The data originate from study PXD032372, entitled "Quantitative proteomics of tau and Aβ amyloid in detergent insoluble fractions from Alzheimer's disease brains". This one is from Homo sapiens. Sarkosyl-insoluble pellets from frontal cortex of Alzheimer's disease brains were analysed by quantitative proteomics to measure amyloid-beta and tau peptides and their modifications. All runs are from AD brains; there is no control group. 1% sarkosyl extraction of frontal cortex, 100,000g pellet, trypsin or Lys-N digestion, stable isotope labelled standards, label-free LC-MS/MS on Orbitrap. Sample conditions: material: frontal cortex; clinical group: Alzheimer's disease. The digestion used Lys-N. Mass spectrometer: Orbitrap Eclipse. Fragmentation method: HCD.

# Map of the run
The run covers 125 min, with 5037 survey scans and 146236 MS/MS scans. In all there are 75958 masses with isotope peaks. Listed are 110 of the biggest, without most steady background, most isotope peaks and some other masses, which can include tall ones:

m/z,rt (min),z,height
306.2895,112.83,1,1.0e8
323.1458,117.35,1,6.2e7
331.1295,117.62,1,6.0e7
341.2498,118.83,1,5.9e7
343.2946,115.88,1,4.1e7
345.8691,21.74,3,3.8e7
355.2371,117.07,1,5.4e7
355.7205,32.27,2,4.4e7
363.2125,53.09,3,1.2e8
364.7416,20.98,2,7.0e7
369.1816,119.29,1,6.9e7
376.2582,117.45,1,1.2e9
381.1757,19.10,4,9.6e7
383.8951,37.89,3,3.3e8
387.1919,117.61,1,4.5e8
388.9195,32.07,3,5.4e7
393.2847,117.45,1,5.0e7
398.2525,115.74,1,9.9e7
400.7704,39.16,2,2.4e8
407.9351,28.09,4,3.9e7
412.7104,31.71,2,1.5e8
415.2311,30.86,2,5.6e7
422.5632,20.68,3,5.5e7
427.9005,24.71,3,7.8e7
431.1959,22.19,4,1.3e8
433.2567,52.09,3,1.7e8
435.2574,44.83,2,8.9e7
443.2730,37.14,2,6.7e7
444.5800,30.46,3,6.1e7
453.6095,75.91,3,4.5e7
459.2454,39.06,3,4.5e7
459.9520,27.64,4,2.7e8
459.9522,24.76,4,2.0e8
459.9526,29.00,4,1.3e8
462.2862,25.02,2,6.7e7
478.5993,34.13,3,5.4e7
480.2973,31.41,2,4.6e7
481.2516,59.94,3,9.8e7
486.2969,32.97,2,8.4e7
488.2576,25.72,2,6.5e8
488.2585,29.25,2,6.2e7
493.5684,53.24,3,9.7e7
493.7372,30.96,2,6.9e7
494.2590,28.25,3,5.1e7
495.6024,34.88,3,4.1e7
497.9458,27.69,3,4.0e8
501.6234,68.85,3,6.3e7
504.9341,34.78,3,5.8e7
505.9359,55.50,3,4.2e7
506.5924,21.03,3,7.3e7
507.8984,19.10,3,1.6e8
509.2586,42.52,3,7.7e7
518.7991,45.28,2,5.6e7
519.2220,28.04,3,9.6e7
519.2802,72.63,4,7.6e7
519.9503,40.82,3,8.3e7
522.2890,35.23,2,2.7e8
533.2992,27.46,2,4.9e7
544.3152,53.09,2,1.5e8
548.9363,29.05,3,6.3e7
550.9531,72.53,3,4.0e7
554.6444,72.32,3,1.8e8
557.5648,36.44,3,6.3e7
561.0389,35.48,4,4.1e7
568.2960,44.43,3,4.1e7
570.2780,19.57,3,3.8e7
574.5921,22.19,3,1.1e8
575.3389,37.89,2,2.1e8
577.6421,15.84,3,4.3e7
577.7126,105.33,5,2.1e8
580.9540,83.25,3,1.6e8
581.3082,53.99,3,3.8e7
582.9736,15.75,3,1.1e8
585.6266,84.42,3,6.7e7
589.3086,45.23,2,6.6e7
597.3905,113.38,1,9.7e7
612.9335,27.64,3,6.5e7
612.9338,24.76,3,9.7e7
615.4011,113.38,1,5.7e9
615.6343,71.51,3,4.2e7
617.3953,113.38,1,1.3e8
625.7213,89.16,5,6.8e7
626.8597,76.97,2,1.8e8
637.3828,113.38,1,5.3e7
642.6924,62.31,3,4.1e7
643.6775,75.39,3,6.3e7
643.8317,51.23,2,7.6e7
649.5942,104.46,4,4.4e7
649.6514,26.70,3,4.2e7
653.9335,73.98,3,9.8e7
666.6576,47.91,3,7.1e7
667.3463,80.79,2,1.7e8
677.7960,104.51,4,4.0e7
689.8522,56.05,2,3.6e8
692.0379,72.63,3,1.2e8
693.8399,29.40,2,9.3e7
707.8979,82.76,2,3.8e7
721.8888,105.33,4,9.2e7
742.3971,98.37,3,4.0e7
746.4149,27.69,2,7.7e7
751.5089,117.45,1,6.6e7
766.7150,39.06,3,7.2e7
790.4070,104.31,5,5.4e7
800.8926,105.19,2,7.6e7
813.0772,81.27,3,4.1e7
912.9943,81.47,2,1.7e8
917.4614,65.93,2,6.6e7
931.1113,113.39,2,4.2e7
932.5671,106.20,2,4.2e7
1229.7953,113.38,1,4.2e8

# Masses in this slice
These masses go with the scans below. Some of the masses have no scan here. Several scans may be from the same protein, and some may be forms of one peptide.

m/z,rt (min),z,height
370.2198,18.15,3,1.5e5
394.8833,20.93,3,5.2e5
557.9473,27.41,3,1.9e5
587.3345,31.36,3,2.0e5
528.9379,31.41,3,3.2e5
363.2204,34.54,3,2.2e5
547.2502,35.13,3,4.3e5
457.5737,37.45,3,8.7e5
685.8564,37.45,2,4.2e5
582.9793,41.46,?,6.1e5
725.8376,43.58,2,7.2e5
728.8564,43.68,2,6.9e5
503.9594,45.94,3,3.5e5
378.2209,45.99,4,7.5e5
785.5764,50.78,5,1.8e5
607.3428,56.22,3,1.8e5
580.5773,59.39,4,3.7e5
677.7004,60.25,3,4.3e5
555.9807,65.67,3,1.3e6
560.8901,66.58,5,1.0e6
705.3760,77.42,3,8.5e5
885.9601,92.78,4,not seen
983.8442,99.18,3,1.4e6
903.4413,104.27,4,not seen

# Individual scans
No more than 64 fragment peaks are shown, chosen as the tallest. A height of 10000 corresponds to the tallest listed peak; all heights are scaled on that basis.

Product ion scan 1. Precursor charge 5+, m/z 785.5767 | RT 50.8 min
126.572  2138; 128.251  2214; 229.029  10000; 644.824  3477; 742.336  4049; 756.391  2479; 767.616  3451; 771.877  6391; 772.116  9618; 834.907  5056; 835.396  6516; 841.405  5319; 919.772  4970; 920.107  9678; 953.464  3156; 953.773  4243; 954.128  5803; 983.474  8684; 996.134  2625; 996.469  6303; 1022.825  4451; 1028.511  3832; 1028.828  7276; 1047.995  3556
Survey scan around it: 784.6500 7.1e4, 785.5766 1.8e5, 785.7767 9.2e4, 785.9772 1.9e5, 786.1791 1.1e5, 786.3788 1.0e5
ID: [Acetyl]-ADANKAEVPGATGGDSPHLQPAEPPGEPRREPHPAEAE
Conf.: 0.60
Source protein: Myelin expression factor 2 (MYEF2, Q9P2K5), if the peptide is right
Labelled peaks: 644.824 is y11²⁺ | 742.336 is b7 | 834.907 is y15²⁺ | 841.405 is b8 | 919.772 is y26³⁺ | 920.107 is y26³⁺ isotope | 983.474 is y18²⁺ | 996.134 is y29³⁺ | 996.469 is y29³⁺ isotope

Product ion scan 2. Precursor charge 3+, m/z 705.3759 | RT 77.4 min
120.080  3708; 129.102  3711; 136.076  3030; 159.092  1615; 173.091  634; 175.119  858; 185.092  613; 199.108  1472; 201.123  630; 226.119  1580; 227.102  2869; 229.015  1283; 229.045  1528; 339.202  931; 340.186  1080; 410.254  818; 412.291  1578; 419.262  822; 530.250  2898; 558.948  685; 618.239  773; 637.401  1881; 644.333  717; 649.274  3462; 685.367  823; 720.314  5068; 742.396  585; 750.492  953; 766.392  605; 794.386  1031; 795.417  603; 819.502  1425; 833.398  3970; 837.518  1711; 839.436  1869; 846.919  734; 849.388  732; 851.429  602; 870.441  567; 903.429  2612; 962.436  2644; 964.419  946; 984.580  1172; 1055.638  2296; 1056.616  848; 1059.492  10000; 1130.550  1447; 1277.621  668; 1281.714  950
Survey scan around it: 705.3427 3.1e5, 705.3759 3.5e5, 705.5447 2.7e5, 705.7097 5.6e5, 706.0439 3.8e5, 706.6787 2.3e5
ID: KVLAPQISFAPEIASEEER
Conf.: 0.99
Source protein: Ribosyldihydronicotinamide dehydrogenase [quinone] (NQO2, P16083)
Labelled peaks: 120.080 is immonium F | 175.119 is y1 | 199.108 is internal PE-CO | 201.123 is internal IS | 226.119 is internal PQ | 227.102 is internal PE | 339.202 is internal PQI | 340.186 is internal PEI | 410.254 is b8-H2O²⁺ | 412.291 is b4 | 419.262 is b8²⁺ | 530.250 is y9²⁺ | 637.401 is b6 | 649.274 is y5 | 720.314 is y6 | 750.492 is b7 | 794.386 is y14-H2O²⁺ | 819.502 is b8-H2O | 833.398 is y7 | 837.518 is b8 | 962.436 is y8 | 984.580 is b9 | 1059.492 is y9 | 1281.714 is b12

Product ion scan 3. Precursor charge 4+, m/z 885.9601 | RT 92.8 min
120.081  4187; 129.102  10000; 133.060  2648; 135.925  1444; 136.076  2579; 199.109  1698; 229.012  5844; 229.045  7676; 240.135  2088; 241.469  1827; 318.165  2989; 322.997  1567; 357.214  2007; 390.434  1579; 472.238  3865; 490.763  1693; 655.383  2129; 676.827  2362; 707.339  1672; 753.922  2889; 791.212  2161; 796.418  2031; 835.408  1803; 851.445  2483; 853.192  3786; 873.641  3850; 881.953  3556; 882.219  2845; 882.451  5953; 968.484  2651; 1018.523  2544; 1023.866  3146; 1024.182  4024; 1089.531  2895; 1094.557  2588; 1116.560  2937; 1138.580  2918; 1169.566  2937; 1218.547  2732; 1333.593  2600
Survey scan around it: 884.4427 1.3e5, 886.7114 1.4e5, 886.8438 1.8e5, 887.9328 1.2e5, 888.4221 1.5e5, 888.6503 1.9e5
ID: KEVDPQGLRTIGVITKLDLMDEGTDARDVLEN
Conf.: 0.90
Source protein: Dynamin-2 (DNM2, P50570) (or a close relative)
Labelled peaks: 133.060 is y1 | 240.135 is b2-H2O | 357.214 is b3 | 472.238 is b4 | 655.383 is b18³⁺ | 753.922 is b14²⁺ | 1023.866 is y28³⁺ | 1089.531 is y10 | 1218.547 is y11 | 1333.593 is y12

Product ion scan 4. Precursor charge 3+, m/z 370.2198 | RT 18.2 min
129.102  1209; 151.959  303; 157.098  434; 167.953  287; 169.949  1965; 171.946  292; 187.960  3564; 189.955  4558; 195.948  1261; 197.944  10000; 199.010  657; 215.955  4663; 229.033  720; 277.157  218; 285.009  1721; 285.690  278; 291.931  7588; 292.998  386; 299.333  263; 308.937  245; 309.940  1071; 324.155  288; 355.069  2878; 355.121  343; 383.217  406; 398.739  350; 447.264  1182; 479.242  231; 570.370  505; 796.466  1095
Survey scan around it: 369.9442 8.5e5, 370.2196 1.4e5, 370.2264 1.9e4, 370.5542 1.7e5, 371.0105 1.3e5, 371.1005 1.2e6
ID: KSPPEPRVAK
Conf.: 0.90
Source protein: NADH-cytochrome b5 reductase 1 (CYB5R1, Q9UHQ9)
Labelled peaks: 129.102 is y1-H2O | 157.098 is b3²⁺ | 285.690 is y5²⁺ | 398.739 is y7²⁺ | 447.264 is y8²⁺ | 570.370 is y5 | 796.466 is y7

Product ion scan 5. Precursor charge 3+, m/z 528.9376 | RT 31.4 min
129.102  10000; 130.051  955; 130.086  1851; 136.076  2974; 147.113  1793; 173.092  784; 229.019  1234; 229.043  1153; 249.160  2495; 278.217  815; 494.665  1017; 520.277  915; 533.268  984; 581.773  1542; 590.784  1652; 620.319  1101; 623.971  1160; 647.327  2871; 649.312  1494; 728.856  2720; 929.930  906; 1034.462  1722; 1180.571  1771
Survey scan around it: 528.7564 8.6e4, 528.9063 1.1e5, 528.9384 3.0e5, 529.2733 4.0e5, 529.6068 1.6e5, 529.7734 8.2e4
ID: KYIDENQDRYIK
Conf.: 0.99
Source protein: Cytosolic non-specific dipeptidase (CNDP2, Q96KP4)
Labelled peaks: 129.102 is y1-H2O | 130.086 is y1-NH3 | 136.076 is immonium Y | 147.113 is y1 | 520.277 is b4 | 533.268 is y8²⁺ | 581.773 is b9²⁺ | 590.784 is y9²⁺ | 647.327 is y10²⁺ | 649.312 is b5 | 728.856 is y11²⁺ | 1180.571 is y9

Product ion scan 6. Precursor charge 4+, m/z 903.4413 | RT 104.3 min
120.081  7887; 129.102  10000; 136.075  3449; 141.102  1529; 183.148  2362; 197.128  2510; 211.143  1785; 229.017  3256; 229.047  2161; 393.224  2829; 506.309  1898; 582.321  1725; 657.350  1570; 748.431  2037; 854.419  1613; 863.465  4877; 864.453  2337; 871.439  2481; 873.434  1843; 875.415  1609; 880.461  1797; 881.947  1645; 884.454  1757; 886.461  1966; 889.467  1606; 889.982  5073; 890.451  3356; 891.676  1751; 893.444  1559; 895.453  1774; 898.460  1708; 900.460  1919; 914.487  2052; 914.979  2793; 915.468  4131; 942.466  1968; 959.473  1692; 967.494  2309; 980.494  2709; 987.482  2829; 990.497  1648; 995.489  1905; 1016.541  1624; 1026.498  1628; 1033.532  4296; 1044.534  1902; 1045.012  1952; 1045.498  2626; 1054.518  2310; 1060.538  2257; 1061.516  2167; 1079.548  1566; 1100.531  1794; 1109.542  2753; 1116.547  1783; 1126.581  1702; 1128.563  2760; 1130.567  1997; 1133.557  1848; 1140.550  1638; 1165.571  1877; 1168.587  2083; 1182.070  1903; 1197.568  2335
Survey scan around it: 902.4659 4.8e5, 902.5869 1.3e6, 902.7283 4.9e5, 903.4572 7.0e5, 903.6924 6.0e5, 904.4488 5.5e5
ID: KTGQEIPVNVRFC[Carbamidomethyl]LEGMEESGSEGLDELIFAR
Conf.: 0.90
Source protein: Cytosolic non-specific dipeptidase (CNDP2, Q96KP4)
Labelled peaks: 120.081 is immonium F | 393.224 is y3 | 506.309 is y4 | 657.350 is b6 | 748.431 is y6 | 863.465 is y7 | 886.461 is b15²⁺ | 914.979 is b16²⁺ | 980.494 is b17²⁺ | 1016.541 is y9-NH3 | 1045.012 is b18²⁺ | 1100.531 is b19-H2O²⁺ | 1109.542 is b19²⁺

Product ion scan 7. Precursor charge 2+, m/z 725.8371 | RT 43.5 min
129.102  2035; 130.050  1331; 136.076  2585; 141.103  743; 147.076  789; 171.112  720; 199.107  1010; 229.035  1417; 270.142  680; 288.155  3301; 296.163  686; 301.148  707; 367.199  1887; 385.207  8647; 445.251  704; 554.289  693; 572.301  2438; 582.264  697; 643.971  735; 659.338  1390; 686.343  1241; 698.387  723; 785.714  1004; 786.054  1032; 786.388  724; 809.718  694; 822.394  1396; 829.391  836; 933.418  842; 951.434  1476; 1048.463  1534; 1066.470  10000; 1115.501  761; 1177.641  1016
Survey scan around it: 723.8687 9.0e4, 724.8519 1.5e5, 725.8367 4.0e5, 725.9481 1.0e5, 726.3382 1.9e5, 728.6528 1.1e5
ID: KGDATVSYEDPPTA
Conf.: 0.99
Source protein: RNA-binding protein EWS (EWSR1, Q01844)
Labelled peaks: 136.076 is immonium Y | 171.112 is internal PT-CO | 199.107 is internal PT | 270.142 is y3-H2O | 288.155 is y3 | 296.163 is internal PPT | 301.148 is b3 | 367.199 is y4-H2O | 385.207 is y4 | 554.289 is b6-H2O | 572.301 is b6 | 582.264 is b11²⁺ | 659.338 is b7 | 822.394 is b8 | 933.418 is b9-H2O | 951.434 is b9 | 1048.463 is b10-H2O | 1066.470 is b10

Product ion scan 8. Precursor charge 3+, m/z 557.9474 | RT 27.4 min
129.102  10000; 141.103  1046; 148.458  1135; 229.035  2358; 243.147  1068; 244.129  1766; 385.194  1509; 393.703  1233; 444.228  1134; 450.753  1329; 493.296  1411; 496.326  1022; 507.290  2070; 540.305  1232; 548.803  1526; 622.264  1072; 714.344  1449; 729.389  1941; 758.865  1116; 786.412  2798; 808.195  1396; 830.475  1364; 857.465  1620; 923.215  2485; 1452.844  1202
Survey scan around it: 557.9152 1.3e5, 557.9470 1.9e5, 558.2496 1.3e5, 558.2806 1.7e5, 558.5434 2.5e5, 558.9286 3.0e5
ID: KEAEGGAATAGPSREQL
Conf.: 0.90
Source protein: Vacuolar protein sorting-associated protein 18 homolog (VPS18, Q9P253)
Labelled peaks: 244.129 is internal AAT | 385.194 is y7-NH3²⁺ | 393.703 is y7²⁺ | 714.344 is b8 | 729.389 is y6 | 786.412 is y7

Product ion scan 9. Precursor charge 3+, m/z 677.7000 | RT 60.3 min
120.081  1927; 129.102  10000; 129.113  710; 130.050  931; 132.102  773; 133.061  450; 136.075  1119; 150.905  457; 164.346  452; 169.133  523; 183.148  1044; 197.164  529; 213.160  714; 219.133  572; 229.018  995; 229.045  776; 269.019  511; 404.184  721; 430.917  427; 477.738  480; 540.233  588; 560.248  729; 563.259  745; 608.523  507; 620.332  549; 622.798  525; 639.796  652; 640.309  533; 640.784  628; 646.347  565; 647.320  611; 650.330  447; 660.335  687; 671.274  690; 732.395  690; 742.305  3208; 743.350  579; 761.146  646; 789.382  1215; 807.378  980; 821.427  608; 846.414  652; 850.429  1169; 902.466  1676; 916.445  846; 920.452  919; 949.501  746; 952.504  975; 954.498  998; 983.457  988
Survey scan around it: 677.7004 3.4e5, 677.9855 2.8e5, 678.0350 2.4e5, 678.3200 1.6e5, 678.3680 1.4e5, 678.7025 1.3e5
ID: KVLIVYAHQEPKSFN[Deamidated]GSL
Conf.: 0.85
Source protein: Ribosyldihydronicotinamide dehydrogenase [quinone] (NQO2, P16083)
Labelled peaks: 120.081 is immonium F | 132.102 is y1 | 136.075 is immonium Y | 219.133 is y2 | 622.798 is y11²⁺ | 789.382 is y14²⁺ | 850.429 is y8 | 902.466 is y16²⁺

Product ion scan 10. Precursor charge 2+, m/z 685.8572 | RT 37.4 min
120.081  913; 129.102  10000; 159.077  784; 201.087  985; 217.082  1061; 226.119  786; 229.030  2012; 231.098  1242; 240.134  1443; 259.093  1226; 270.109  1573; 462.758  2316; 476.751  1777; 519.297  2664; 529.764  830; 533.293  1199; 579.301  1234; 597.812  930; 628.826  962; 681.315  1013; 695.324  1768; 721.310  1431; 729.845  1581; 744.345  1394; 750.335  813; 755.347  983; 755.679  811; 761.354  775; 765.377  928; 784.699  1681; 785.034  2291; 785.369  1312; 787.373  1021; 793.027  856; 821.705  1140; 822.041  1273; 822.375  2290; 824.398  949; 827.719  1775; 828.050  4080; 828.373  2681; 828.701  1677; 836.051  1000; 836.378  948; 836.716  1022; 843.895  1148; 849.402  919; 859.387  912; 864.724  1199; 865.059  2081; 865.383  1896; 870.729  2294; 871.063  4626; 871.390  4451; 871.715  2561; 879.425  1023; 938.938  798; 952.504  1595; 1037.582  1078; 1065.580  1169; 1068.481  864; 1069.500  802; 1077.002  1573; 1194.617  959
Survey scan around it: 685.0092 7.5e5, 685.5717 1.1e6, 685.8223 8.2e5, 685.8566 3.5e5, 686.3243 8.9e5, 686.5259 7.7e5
ID: KLNRYNYIEGT
Conf.: 0.90
Source protein: Cytosolic non-specific dipeptidase (CNDP2, Q96KP4)
Labelled peaks: 159.077 is y2-H2O | 476.751 is b7²⁺ | 533.293 is b8²⁺ | 597.812 is b9²⁺ | 859.387 is y7 | 952.504 is b7 | 1037.582 is a8 | 1065.580 is b8 | 1194.617 is b9

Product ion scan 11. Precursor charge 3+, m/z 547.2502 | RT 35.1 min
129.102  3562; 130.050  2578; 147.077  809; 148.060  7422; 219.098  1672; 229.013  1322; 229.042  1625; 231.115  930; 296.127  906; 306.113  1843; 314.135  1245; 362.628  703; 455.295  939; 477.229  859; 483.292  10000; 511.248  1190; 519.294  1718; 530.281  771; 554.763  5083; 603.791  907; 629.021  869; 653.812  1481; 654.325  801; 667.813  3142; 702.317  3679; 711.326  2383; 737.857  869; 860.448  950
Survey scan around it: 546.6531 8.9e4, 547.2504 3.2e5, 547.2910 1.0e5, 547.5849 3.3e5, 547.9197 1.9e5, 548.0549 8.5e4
ID: KGC[Carbamidomethyl]GTVRFDSPESAE
Conf.: 0.90
Source protein: Myelin expression factor 2 (MYEF2, Q9P2K5)
Labelled peaks: 130.050 is y1-H2O | 148.060 is y1 | 219.098 is y2 | 314.135 is internal SPE | 511.248 is b9²⁺ | 554.763 is b10²⁺ | 667.813 is b12²⁺ | 702.317 is b13-H2O²⁺ | 711.326 is b13²⁺

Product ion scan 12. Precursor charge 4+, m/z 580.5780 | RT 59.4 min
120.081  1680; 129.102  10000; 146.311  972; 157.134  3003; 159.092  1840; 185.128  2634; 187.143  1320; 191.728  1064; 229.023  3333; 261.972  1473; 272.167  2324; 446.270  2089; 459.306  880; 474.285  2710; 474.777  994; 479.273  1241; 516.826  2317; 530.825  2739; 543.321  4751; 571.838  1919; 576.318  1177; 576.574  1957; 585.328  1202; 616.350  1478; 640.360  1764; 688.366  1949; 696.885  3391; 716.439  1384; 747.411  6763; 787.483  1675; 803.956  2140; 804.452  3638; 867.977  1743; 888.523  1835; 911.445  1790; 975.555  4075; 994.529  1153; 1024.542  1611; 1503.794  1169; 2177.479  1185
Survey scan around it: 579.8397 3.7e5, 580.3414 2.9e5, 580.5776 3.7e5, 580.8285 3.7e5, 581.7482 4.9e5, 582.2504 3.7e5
ID: KTLNQQLTNHIRESLPALRS
Conf.: 0.90
Source protein: Dynamin-2 (DNM2, P50570)
Labelled peaks: 272.167 is y5²⁺ | 446.270 is y4 | 543.321 is y5 | 576.318 is parent-NH3⁴⁺ | 585.328 is b5 | 688.366 is y12-NH3²⁺ | 696.885 is y12²⁺ | 747.411 is y13²⁺ | 803.956 is y14²⁺ | 804.452 is y14²⁺ isotope | 867.977 is y15²⁺ | 1024.542 is b9-NH3

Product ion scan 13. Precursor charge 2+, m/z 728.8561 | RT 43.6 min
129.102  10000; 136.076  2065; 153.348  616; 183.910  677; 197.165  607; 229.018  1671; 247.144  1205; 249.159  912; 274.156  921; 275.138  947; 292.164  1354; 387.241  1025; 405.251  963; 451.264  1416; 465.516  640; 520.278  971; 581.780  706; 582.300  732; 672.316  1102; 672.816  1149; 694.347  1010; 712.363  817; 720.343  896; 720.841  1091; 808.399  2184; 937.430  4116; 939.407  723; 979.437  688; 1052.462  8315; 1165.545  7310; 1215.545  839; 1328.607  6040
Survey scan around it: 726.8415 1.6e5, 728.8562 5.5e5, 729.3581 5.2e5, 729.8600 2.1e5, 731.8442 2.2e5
Relative to scan 5, the neutral mass is about 128.09 Da lighter. Shared peaks include scan 5's b4 and b9²⁺. Shifted by that mass: that scan's y9 to 1052.462 (y8 here).
ID: KYIDENQDRYI
Conf.: 0.99
Source protein: Cytosolic non-specific dipeptidase (CNDP2, Q96KP4)
Labelled peaks: 136.076 is immonium Y | 274.156 is b2-H2O | 275.138 is b2-NH3 | 292.164 is b2 | 387.241 is b3-H2O | 405.251 is b3 | 451.264 is y3 | 520.278 is b4 | 581.780 is b9²⁺ | 694.347 is y5 | 720.343 is parent-NH3²⁺ | 720.841 is parent-NH3²⁺ isotope | 808.399 is y6 | 937.430 is y7 | 1052.462 is y8 | 1165.545 is y9 | 1328.607 is y10

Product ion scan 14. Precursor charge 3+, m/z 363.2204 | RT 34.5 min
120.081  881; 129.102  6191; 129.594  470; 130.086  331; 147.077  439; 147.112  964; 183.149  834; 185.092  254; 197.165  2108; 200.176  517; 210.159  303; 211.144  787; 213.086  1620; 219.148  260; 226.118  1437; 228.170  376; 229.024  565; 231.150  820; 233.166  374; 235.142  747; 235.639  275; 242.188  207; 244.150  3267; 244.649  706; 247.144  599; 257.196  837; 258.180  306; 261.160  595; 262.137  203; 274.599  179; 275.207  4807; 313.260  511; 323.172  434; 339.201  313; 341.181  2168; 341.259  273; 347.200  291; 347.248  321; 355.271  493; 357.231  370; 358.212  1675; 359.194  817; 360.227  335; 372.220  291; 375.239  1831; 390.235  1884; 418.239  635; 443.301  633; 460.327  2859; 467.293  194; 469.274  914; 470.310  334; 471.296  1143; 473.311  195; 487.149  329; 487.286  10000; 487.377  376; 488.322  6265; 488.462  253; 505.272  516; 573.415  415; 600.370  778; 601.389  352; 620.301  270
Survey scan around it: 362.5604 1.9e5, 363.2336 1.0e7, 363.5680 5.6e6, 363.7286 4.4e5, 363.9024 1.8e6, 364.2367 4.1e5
ID: none found
A peptide near this m/z would explain some peaks: KVFLLPDKK (3+, m/z 363.23): 147.112 is y1 | 228.170 is b2 | 275.207 is y2 | 375.239 is b3 | 390.235 is y3 | 487.286 is y4 | 488.322 is b4 | 600.370 is y5

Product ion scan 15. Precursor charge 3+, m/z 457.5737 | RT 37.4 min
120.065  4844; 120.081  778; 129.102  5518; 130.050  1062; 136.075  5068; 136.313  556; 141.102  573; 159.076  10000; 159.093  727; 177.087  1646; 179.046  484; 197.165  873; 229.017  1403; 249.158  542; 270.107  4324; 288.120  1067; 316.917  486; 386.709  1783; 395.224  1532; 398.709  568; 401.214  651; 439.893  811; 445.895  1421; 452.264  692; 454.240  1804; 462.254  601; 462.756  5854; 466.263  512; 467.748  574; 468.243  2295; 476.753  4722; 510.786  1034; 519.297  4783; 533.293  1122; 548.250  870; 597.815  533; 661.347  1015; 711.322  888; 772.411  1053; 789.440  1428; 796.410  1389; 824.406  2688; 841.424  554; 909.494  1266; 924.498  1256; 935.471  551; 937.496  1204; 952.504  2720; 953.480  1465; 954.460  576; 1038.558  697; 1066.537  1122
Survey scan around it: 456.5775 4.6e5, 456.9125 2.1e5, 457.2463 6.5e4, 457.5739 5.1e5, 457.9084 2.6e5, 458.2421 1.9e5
Same neutral mass as scan 10, in a different charge state and at about the same time. Shared peaks include scan 10's b7, b7²⁺, b8²⁺ and b9²⁺.
ID: KLNRYNYIEGT
Conf.: 0.99
Source protein: Cytosolic non-specific dipeptidase (CNDP2, Q96KP4)
Labelled peaks: 120.065 is y1 | 136.075 is immonium Y | 159.076 is y2-H2O | 177.087 is y2 | 288.120 is y3-H2O | 386.709 is b6-NH3²⁺ | 395.224 is b6²⁺ | 467.748 is b7-H2O²⁺ | 468.243 is b7-NH3²⁺ | 476.753 is b7²⁺ | 533.293 is b8²⁺ | 597.815 is b9²⁺ | 772.411 is b6-NH3 | 789.440 is b6 | 924.498 is a7 | 935.471 is b7-NH3 | 952.504 is b7

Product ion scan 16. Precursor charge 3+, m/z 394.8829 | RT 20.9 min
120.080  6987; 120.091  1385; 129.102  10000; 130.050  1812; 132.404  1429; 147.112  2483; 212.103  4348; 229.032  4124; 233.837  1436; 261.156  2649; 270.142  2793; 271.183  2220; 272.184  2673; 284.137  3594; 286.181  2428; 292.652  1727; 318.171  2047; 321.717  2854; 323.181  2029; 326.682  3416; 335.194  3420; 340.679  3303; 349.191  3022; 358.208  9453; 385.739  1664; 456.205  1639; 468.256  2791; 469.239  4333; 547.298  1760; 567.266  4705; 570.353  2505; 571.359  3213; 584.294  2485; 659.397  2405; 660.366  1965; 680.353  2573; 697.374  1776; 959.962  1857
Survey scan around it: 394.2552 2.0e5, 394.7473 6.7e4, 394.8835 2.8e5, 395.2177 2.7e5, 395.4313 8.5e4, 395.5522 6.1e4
ID: KGHFNIQPNK
Conf.: 0.99
Source protein: NADH-cytochrome b5 reductase 1 (CYB5R1, Q9UHQ9)
Labelled peaks: 120.080 is immonium F | 129.102 is y1-H2O | 147.112 is y1 | 212.103 is internal PN | 261.156 is y2 | 284.137 is b5-NH3²⁺ | 292.652 is b5²⁺ | 323.181 is b3 | 340.679 is b6-NH3²⁺ | 349.191 is b6²⁺ | 358.208 is y3 | 468.256 is y4-H2O | 469.239 is y4-NH3 | 567.266 is b5-NH3 | 584.294 is b5 | 680.353 is b6-NH3 | 697.374 is b6

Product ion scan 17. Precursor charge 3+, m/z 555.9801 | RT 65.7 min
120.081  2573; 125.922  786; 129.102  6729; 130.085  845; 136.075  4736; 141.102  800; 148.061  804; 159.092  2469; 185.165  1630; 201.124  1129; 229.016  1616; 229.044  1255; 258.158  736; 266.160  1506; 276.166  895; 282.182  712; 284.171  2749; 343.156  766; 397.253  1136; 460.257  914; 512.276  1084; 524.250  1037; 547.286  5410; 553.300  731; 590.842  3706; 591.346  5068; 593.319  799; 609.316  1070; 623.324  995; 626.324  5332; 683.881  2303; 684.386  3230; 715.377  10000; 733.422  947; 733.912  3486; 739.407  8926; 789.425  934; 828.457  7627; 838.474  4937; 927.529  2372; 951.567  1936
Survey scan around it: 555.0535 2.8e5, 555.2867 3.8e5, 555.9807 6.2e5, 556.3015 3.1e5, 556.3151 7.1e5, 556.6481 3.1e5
ID: KFVGDPALVLNDIHK
Conf.: 0.99
Source protein: Dystroglycan 1 (DAG1, Q14118)
Labelled peaks: 120.081 is immonium F | 129.102 is y1-H2O | 130.085 is y1-NH3 | 258.158 is b2-H2O | 266.160 is y2-H2O | 276.166 is b2 | 282.182 is internal PAL | 284.171 is y2 | 397.253 is y3 | 512.276 is y4 | 547.286 is b5 | 626.324 is y5 | 715.377 is b7 | 739.407 is y6 | 828.457 is b8 | 838.474 is y7 | 927.529 is b9 | 951.567 is y8

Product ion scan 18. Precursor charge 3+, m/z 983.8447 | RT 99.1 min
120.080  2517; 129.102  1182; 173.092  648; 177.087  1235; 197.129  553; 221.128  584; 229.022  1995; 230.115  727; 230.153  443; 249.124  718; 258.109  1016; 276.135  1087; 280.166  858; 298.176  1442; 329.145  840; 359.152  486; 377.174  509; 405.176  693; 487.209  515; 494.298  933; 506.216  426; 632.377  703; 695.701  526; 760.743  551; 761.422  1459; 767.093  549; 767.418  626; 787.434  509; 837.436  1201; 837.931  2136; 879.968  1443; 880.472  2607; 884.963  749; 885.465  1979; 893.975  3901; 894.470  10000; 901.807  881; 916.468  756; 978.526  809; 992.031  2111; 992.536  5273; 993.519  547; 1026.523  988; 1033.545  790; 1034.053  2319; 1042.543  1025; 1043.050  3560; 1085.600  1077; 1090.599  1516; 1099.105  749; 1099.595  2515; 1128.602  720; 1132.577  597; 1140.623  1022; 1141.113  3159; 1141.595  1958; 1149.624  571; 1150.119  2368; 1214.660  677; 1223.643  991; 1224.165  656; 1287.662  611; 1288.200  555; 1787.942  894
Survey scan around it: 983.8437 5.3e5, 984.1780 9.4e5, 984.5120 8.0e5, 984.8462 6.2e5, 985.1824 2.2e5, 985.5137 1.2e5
ID: KTVFGVEPDLTREGGSIPVTLTFQEATG
Conf.: 0.90
Source protein: Cytosolic non-specific dipeptidase (CNDP2, Q96KP4)
Labelled peaks: 120.080 is immonium F | 177.087 is y2 | 230.115 is y3-H2O | 230.153 is b2 | 280.166 is internal SIP-H2O | 298.176 is internal SIP | 329.145 is internal QEA | 359.152 is y4-H2O | 377.174 is y4 | 405.176 is internal FQE | 487.209 is y5-H2O | 632.377 is b6 | 761.422 is b7 | 837.436 is b16²⁺ | 837.931 is b16²⁺ isotope | 884.963 is b17-H2O²⁺ | 885.465 is b17-NH3²⁺ | 893.975 is b17²⁺ | 992.031 is b19²⁺ | 1033.545 is b20-H2O²⁺ | 1034.053 is b20-NH3²⁺ | 1042.543 is b20²⁺ | 1090.599 is b21-NH3²⁺ | 1099.105 is b21²⁺ | 1140.623 is b22-H2O²⁺ | 1141.113 is b22-NH3²⁺ | 1149.624 is b22²⁺ | 1214.660 is b23-NH3²⁺

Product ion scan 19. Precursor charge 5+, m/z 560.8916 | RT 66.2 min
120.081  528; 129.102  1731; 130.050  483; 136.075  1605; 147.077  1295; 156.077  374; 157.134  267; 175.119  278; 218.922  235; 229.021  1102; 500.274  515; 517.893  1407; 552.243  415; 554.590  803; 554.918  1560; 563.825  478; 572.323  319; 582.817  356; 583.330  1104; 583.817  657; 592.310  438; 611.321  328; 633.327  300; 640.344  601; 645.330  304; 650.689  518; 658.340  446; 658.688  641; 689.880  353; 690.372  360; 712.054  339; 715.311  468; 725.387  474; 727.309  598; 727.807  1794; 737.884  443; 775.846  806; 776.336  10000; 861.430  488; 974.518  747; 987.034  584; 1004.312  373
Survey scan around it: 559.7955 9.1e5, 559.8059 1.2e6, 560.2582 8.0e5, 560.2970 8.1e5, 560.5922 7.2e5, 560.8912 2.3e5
ID: KKQDPPVTHDLRVSLEEIYSGC[Carbamidomethyl]TK
Conf.: 0.90
Source protein: DnaJ homolog subfamily B member 1 (DNAJB1, P25685)
Labelled peaks: 129.102 is b2²⁺ | 136.075 is immonium Y | 500.274 is b4 | 552.243 is y5 | 572.323 is b15³⁺ | 715.311 is y6 | 987.034 is b17²⁺

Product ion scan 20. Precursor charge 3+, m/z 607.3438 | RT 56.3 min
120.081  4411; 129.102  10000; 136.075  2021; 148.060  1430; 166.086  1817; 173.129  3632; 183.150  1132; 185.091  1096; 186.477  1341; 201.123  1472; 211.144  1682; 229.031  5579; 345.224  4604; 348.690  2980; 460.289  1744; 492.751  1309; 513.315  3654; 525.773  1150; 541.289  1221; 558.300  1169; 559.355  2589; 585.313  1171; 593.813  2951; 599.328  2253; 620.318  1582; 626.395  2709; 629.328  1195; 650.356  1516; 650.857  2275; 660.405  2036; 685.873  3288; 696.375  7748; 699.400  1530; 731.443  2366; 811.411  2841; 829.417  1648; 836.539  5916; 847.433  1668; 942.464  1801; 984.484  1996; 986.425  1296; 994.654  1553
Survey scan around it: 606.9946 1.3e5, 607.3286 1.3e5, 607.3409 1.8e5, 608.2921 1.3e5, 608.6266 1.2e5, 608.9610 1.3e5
ID: KGTAAFSPSHPLLPLRQ
Conf.: 0.90
Source protein: Calmodulin-regulated spectrin-associated protein 1 (CAMSAP1, Q5T5Y3)
Labelled peaks: 120.081 is immonium F | 492.751 is b10²⁺ | 513.315 is y4 | 558.300 is b6-H2O | 626.395 is y5 | 829.417 is b9-H2O | 836.539 is y7 | 847.433 is b9 | 984.484 is b10

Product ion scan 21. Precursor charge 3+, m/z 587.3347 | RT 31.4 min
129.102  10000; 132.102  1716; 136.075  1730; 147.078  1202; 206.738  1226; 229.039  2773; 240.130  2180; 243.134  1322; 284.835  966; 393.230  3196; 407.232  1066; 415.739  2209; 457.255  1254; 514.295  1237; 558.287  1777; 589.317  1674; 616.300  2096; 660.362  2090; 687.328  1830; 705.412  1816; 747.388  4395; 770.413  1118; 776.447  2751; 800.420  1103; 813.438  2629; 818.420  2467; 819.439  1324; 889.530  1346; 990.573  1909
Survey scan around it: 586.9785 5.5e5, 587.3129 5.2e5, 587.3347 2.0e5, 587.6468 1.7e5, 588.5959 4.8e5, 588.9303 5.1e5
ID: KQAQNTVTLATSIKEK
Conf.: 0.90
Source protein: Citramalyl-CoA lyase, mitochondrial (CLYBL, Q8N0X4)
Labelled peaks: 129.102 is y1-H2O | 240.130 is b2-NH3 | 705.412 is y6 | 770.413 is b7 | 776.447 is y7 | 889.530 is y8 | 990.573 is y9

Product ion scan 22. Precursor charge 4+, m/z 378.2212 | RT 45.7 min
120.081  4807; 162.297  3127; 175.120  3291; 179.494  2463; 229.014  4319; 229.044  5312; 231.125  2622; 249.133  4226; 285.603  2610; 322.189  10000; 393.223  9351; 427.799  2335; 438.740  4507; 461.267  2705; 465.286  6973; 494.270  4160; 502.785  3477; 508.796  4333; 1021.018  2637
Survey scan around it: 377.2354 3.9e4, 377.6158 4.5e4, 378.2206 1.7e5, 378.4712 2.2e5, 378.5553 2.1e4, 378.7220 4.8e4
ID: KHLDSPRLGLAFR
Conf.: 0.99
Source protein: Isoform 2 of Breast carcinoma-amplified sequence 1 (BCAS1, O75363-2)
Labelled peaks: 120.081 is immonium F | 175.120 is y1 | 249.133 is b2-NH3 | 322.189 is y2 | 393.223 is y3 | 461.267 is y12³⁺ | 465.286 is y8²⁺ | 494.270 is b4 | 502.785 is b9²⁺ | 508.796 is y9²⁺

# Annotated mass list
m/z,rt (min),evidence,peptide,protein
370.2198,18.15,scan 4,KSPPEPRVAK,CYB5R1
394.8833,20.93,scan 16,KGHFNIQPNK,CYB5R1
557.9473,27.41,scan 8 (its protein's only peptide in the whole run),KEAEGGAATAGPSREQL,VPS18 (rests on one peptide)
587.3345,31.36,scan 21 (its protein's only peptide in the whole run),KQAQNTVTLATSIKEK,CLYBL (rests on one peptide)
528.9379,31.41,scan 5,KYIDENQDRYIK,CNDP2
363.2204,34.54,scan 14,not assigned,-
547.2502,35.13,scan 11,KGC[Carbamidomethyl]GTVRFDSPESAE,MYEF2
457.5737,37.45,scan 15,KLNRYNYIEGT,CNDP2
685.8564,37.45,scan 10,KLNRYNYIEGT,CNDP2
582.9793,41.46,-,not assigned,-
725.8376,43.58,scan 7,KGDATVSYEDPPTA,EWSR1
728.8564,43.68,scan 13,KYIDENQDRYI,CNDP2
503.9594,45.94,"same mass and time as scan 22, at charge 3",KHLDSPRLGLAFR,BCAS1
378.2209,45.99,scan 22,KHLDSPRLGLAFR,BCAS1
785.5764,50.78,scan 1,[Acetyl]-ADANKAEVPGATGGDSPHLQPAEPPGEPRREPHPAEAE (uncertain),"MYEF2, if the peptide is right"
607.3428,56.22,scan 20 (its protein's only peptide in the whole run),KGTAAFSPSHPLLPLRQ,CAMSAP1 (rests on one peptide)
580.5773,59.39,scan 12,KTLNQQLTNHIRESLPALRS,DNM2
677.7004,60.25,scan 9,KVLIVYAHQEPKSFN[Deamidated]GSL,NQO2
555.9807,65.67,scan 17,KFVGDPALVLNDIHK,DAG1
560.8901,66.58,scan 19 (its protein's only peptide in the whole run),KKQDPPVTHDLRVSLEEIYSGC[Carbamidomethyl]TK,DNAJB1 (rests on one peptide)
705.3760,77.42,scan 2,KVLAPQISFAPEIASEEER,NQO2
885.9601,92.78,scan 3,KEVDPQGLRTIGVITKLDLMDEGTDARDVLEN,DNM2 (or a close relative)
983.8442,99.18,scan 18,KTVFGVEPDLTREGGSIPVTLTFQEATG,CNDP2
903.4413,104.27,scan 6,KTGQEIPVNVRFC[Carbamidomethyl]LEGMEESGSEGLDELIFAR,CNDP2

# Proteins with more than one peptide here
- Scans 2 and 9: 2 peptides of Ribosyldihydronicotinamide dehydrogenase [quinone] (NQO2, P16083). These scans cover residues 5-22 and 183-201 of its 231 residues.
- Scans 3 and 12: 2 peptides of Dynamin-2 (DNM2, P50570). These scans cover residues 191-222 and 279-298 of its 870 residues. 1 of the peptides could also come from a close relative.
- Scans 4 and 16: 2 peptides of NADH-cytochrome b5 reductase 1 (CYB5R1, Q9UHQ9). These scans cover residues 158-177 of its 305 residues.
- Scans 5, 6, 10, 13, 15 and 18: 5 peptides of Cytosolic non-specific dipeptidase (CNDP2, Q96KP4). These scans cover residues 9-20, 149-180, 402-429 and 450-460 of its 475 residues.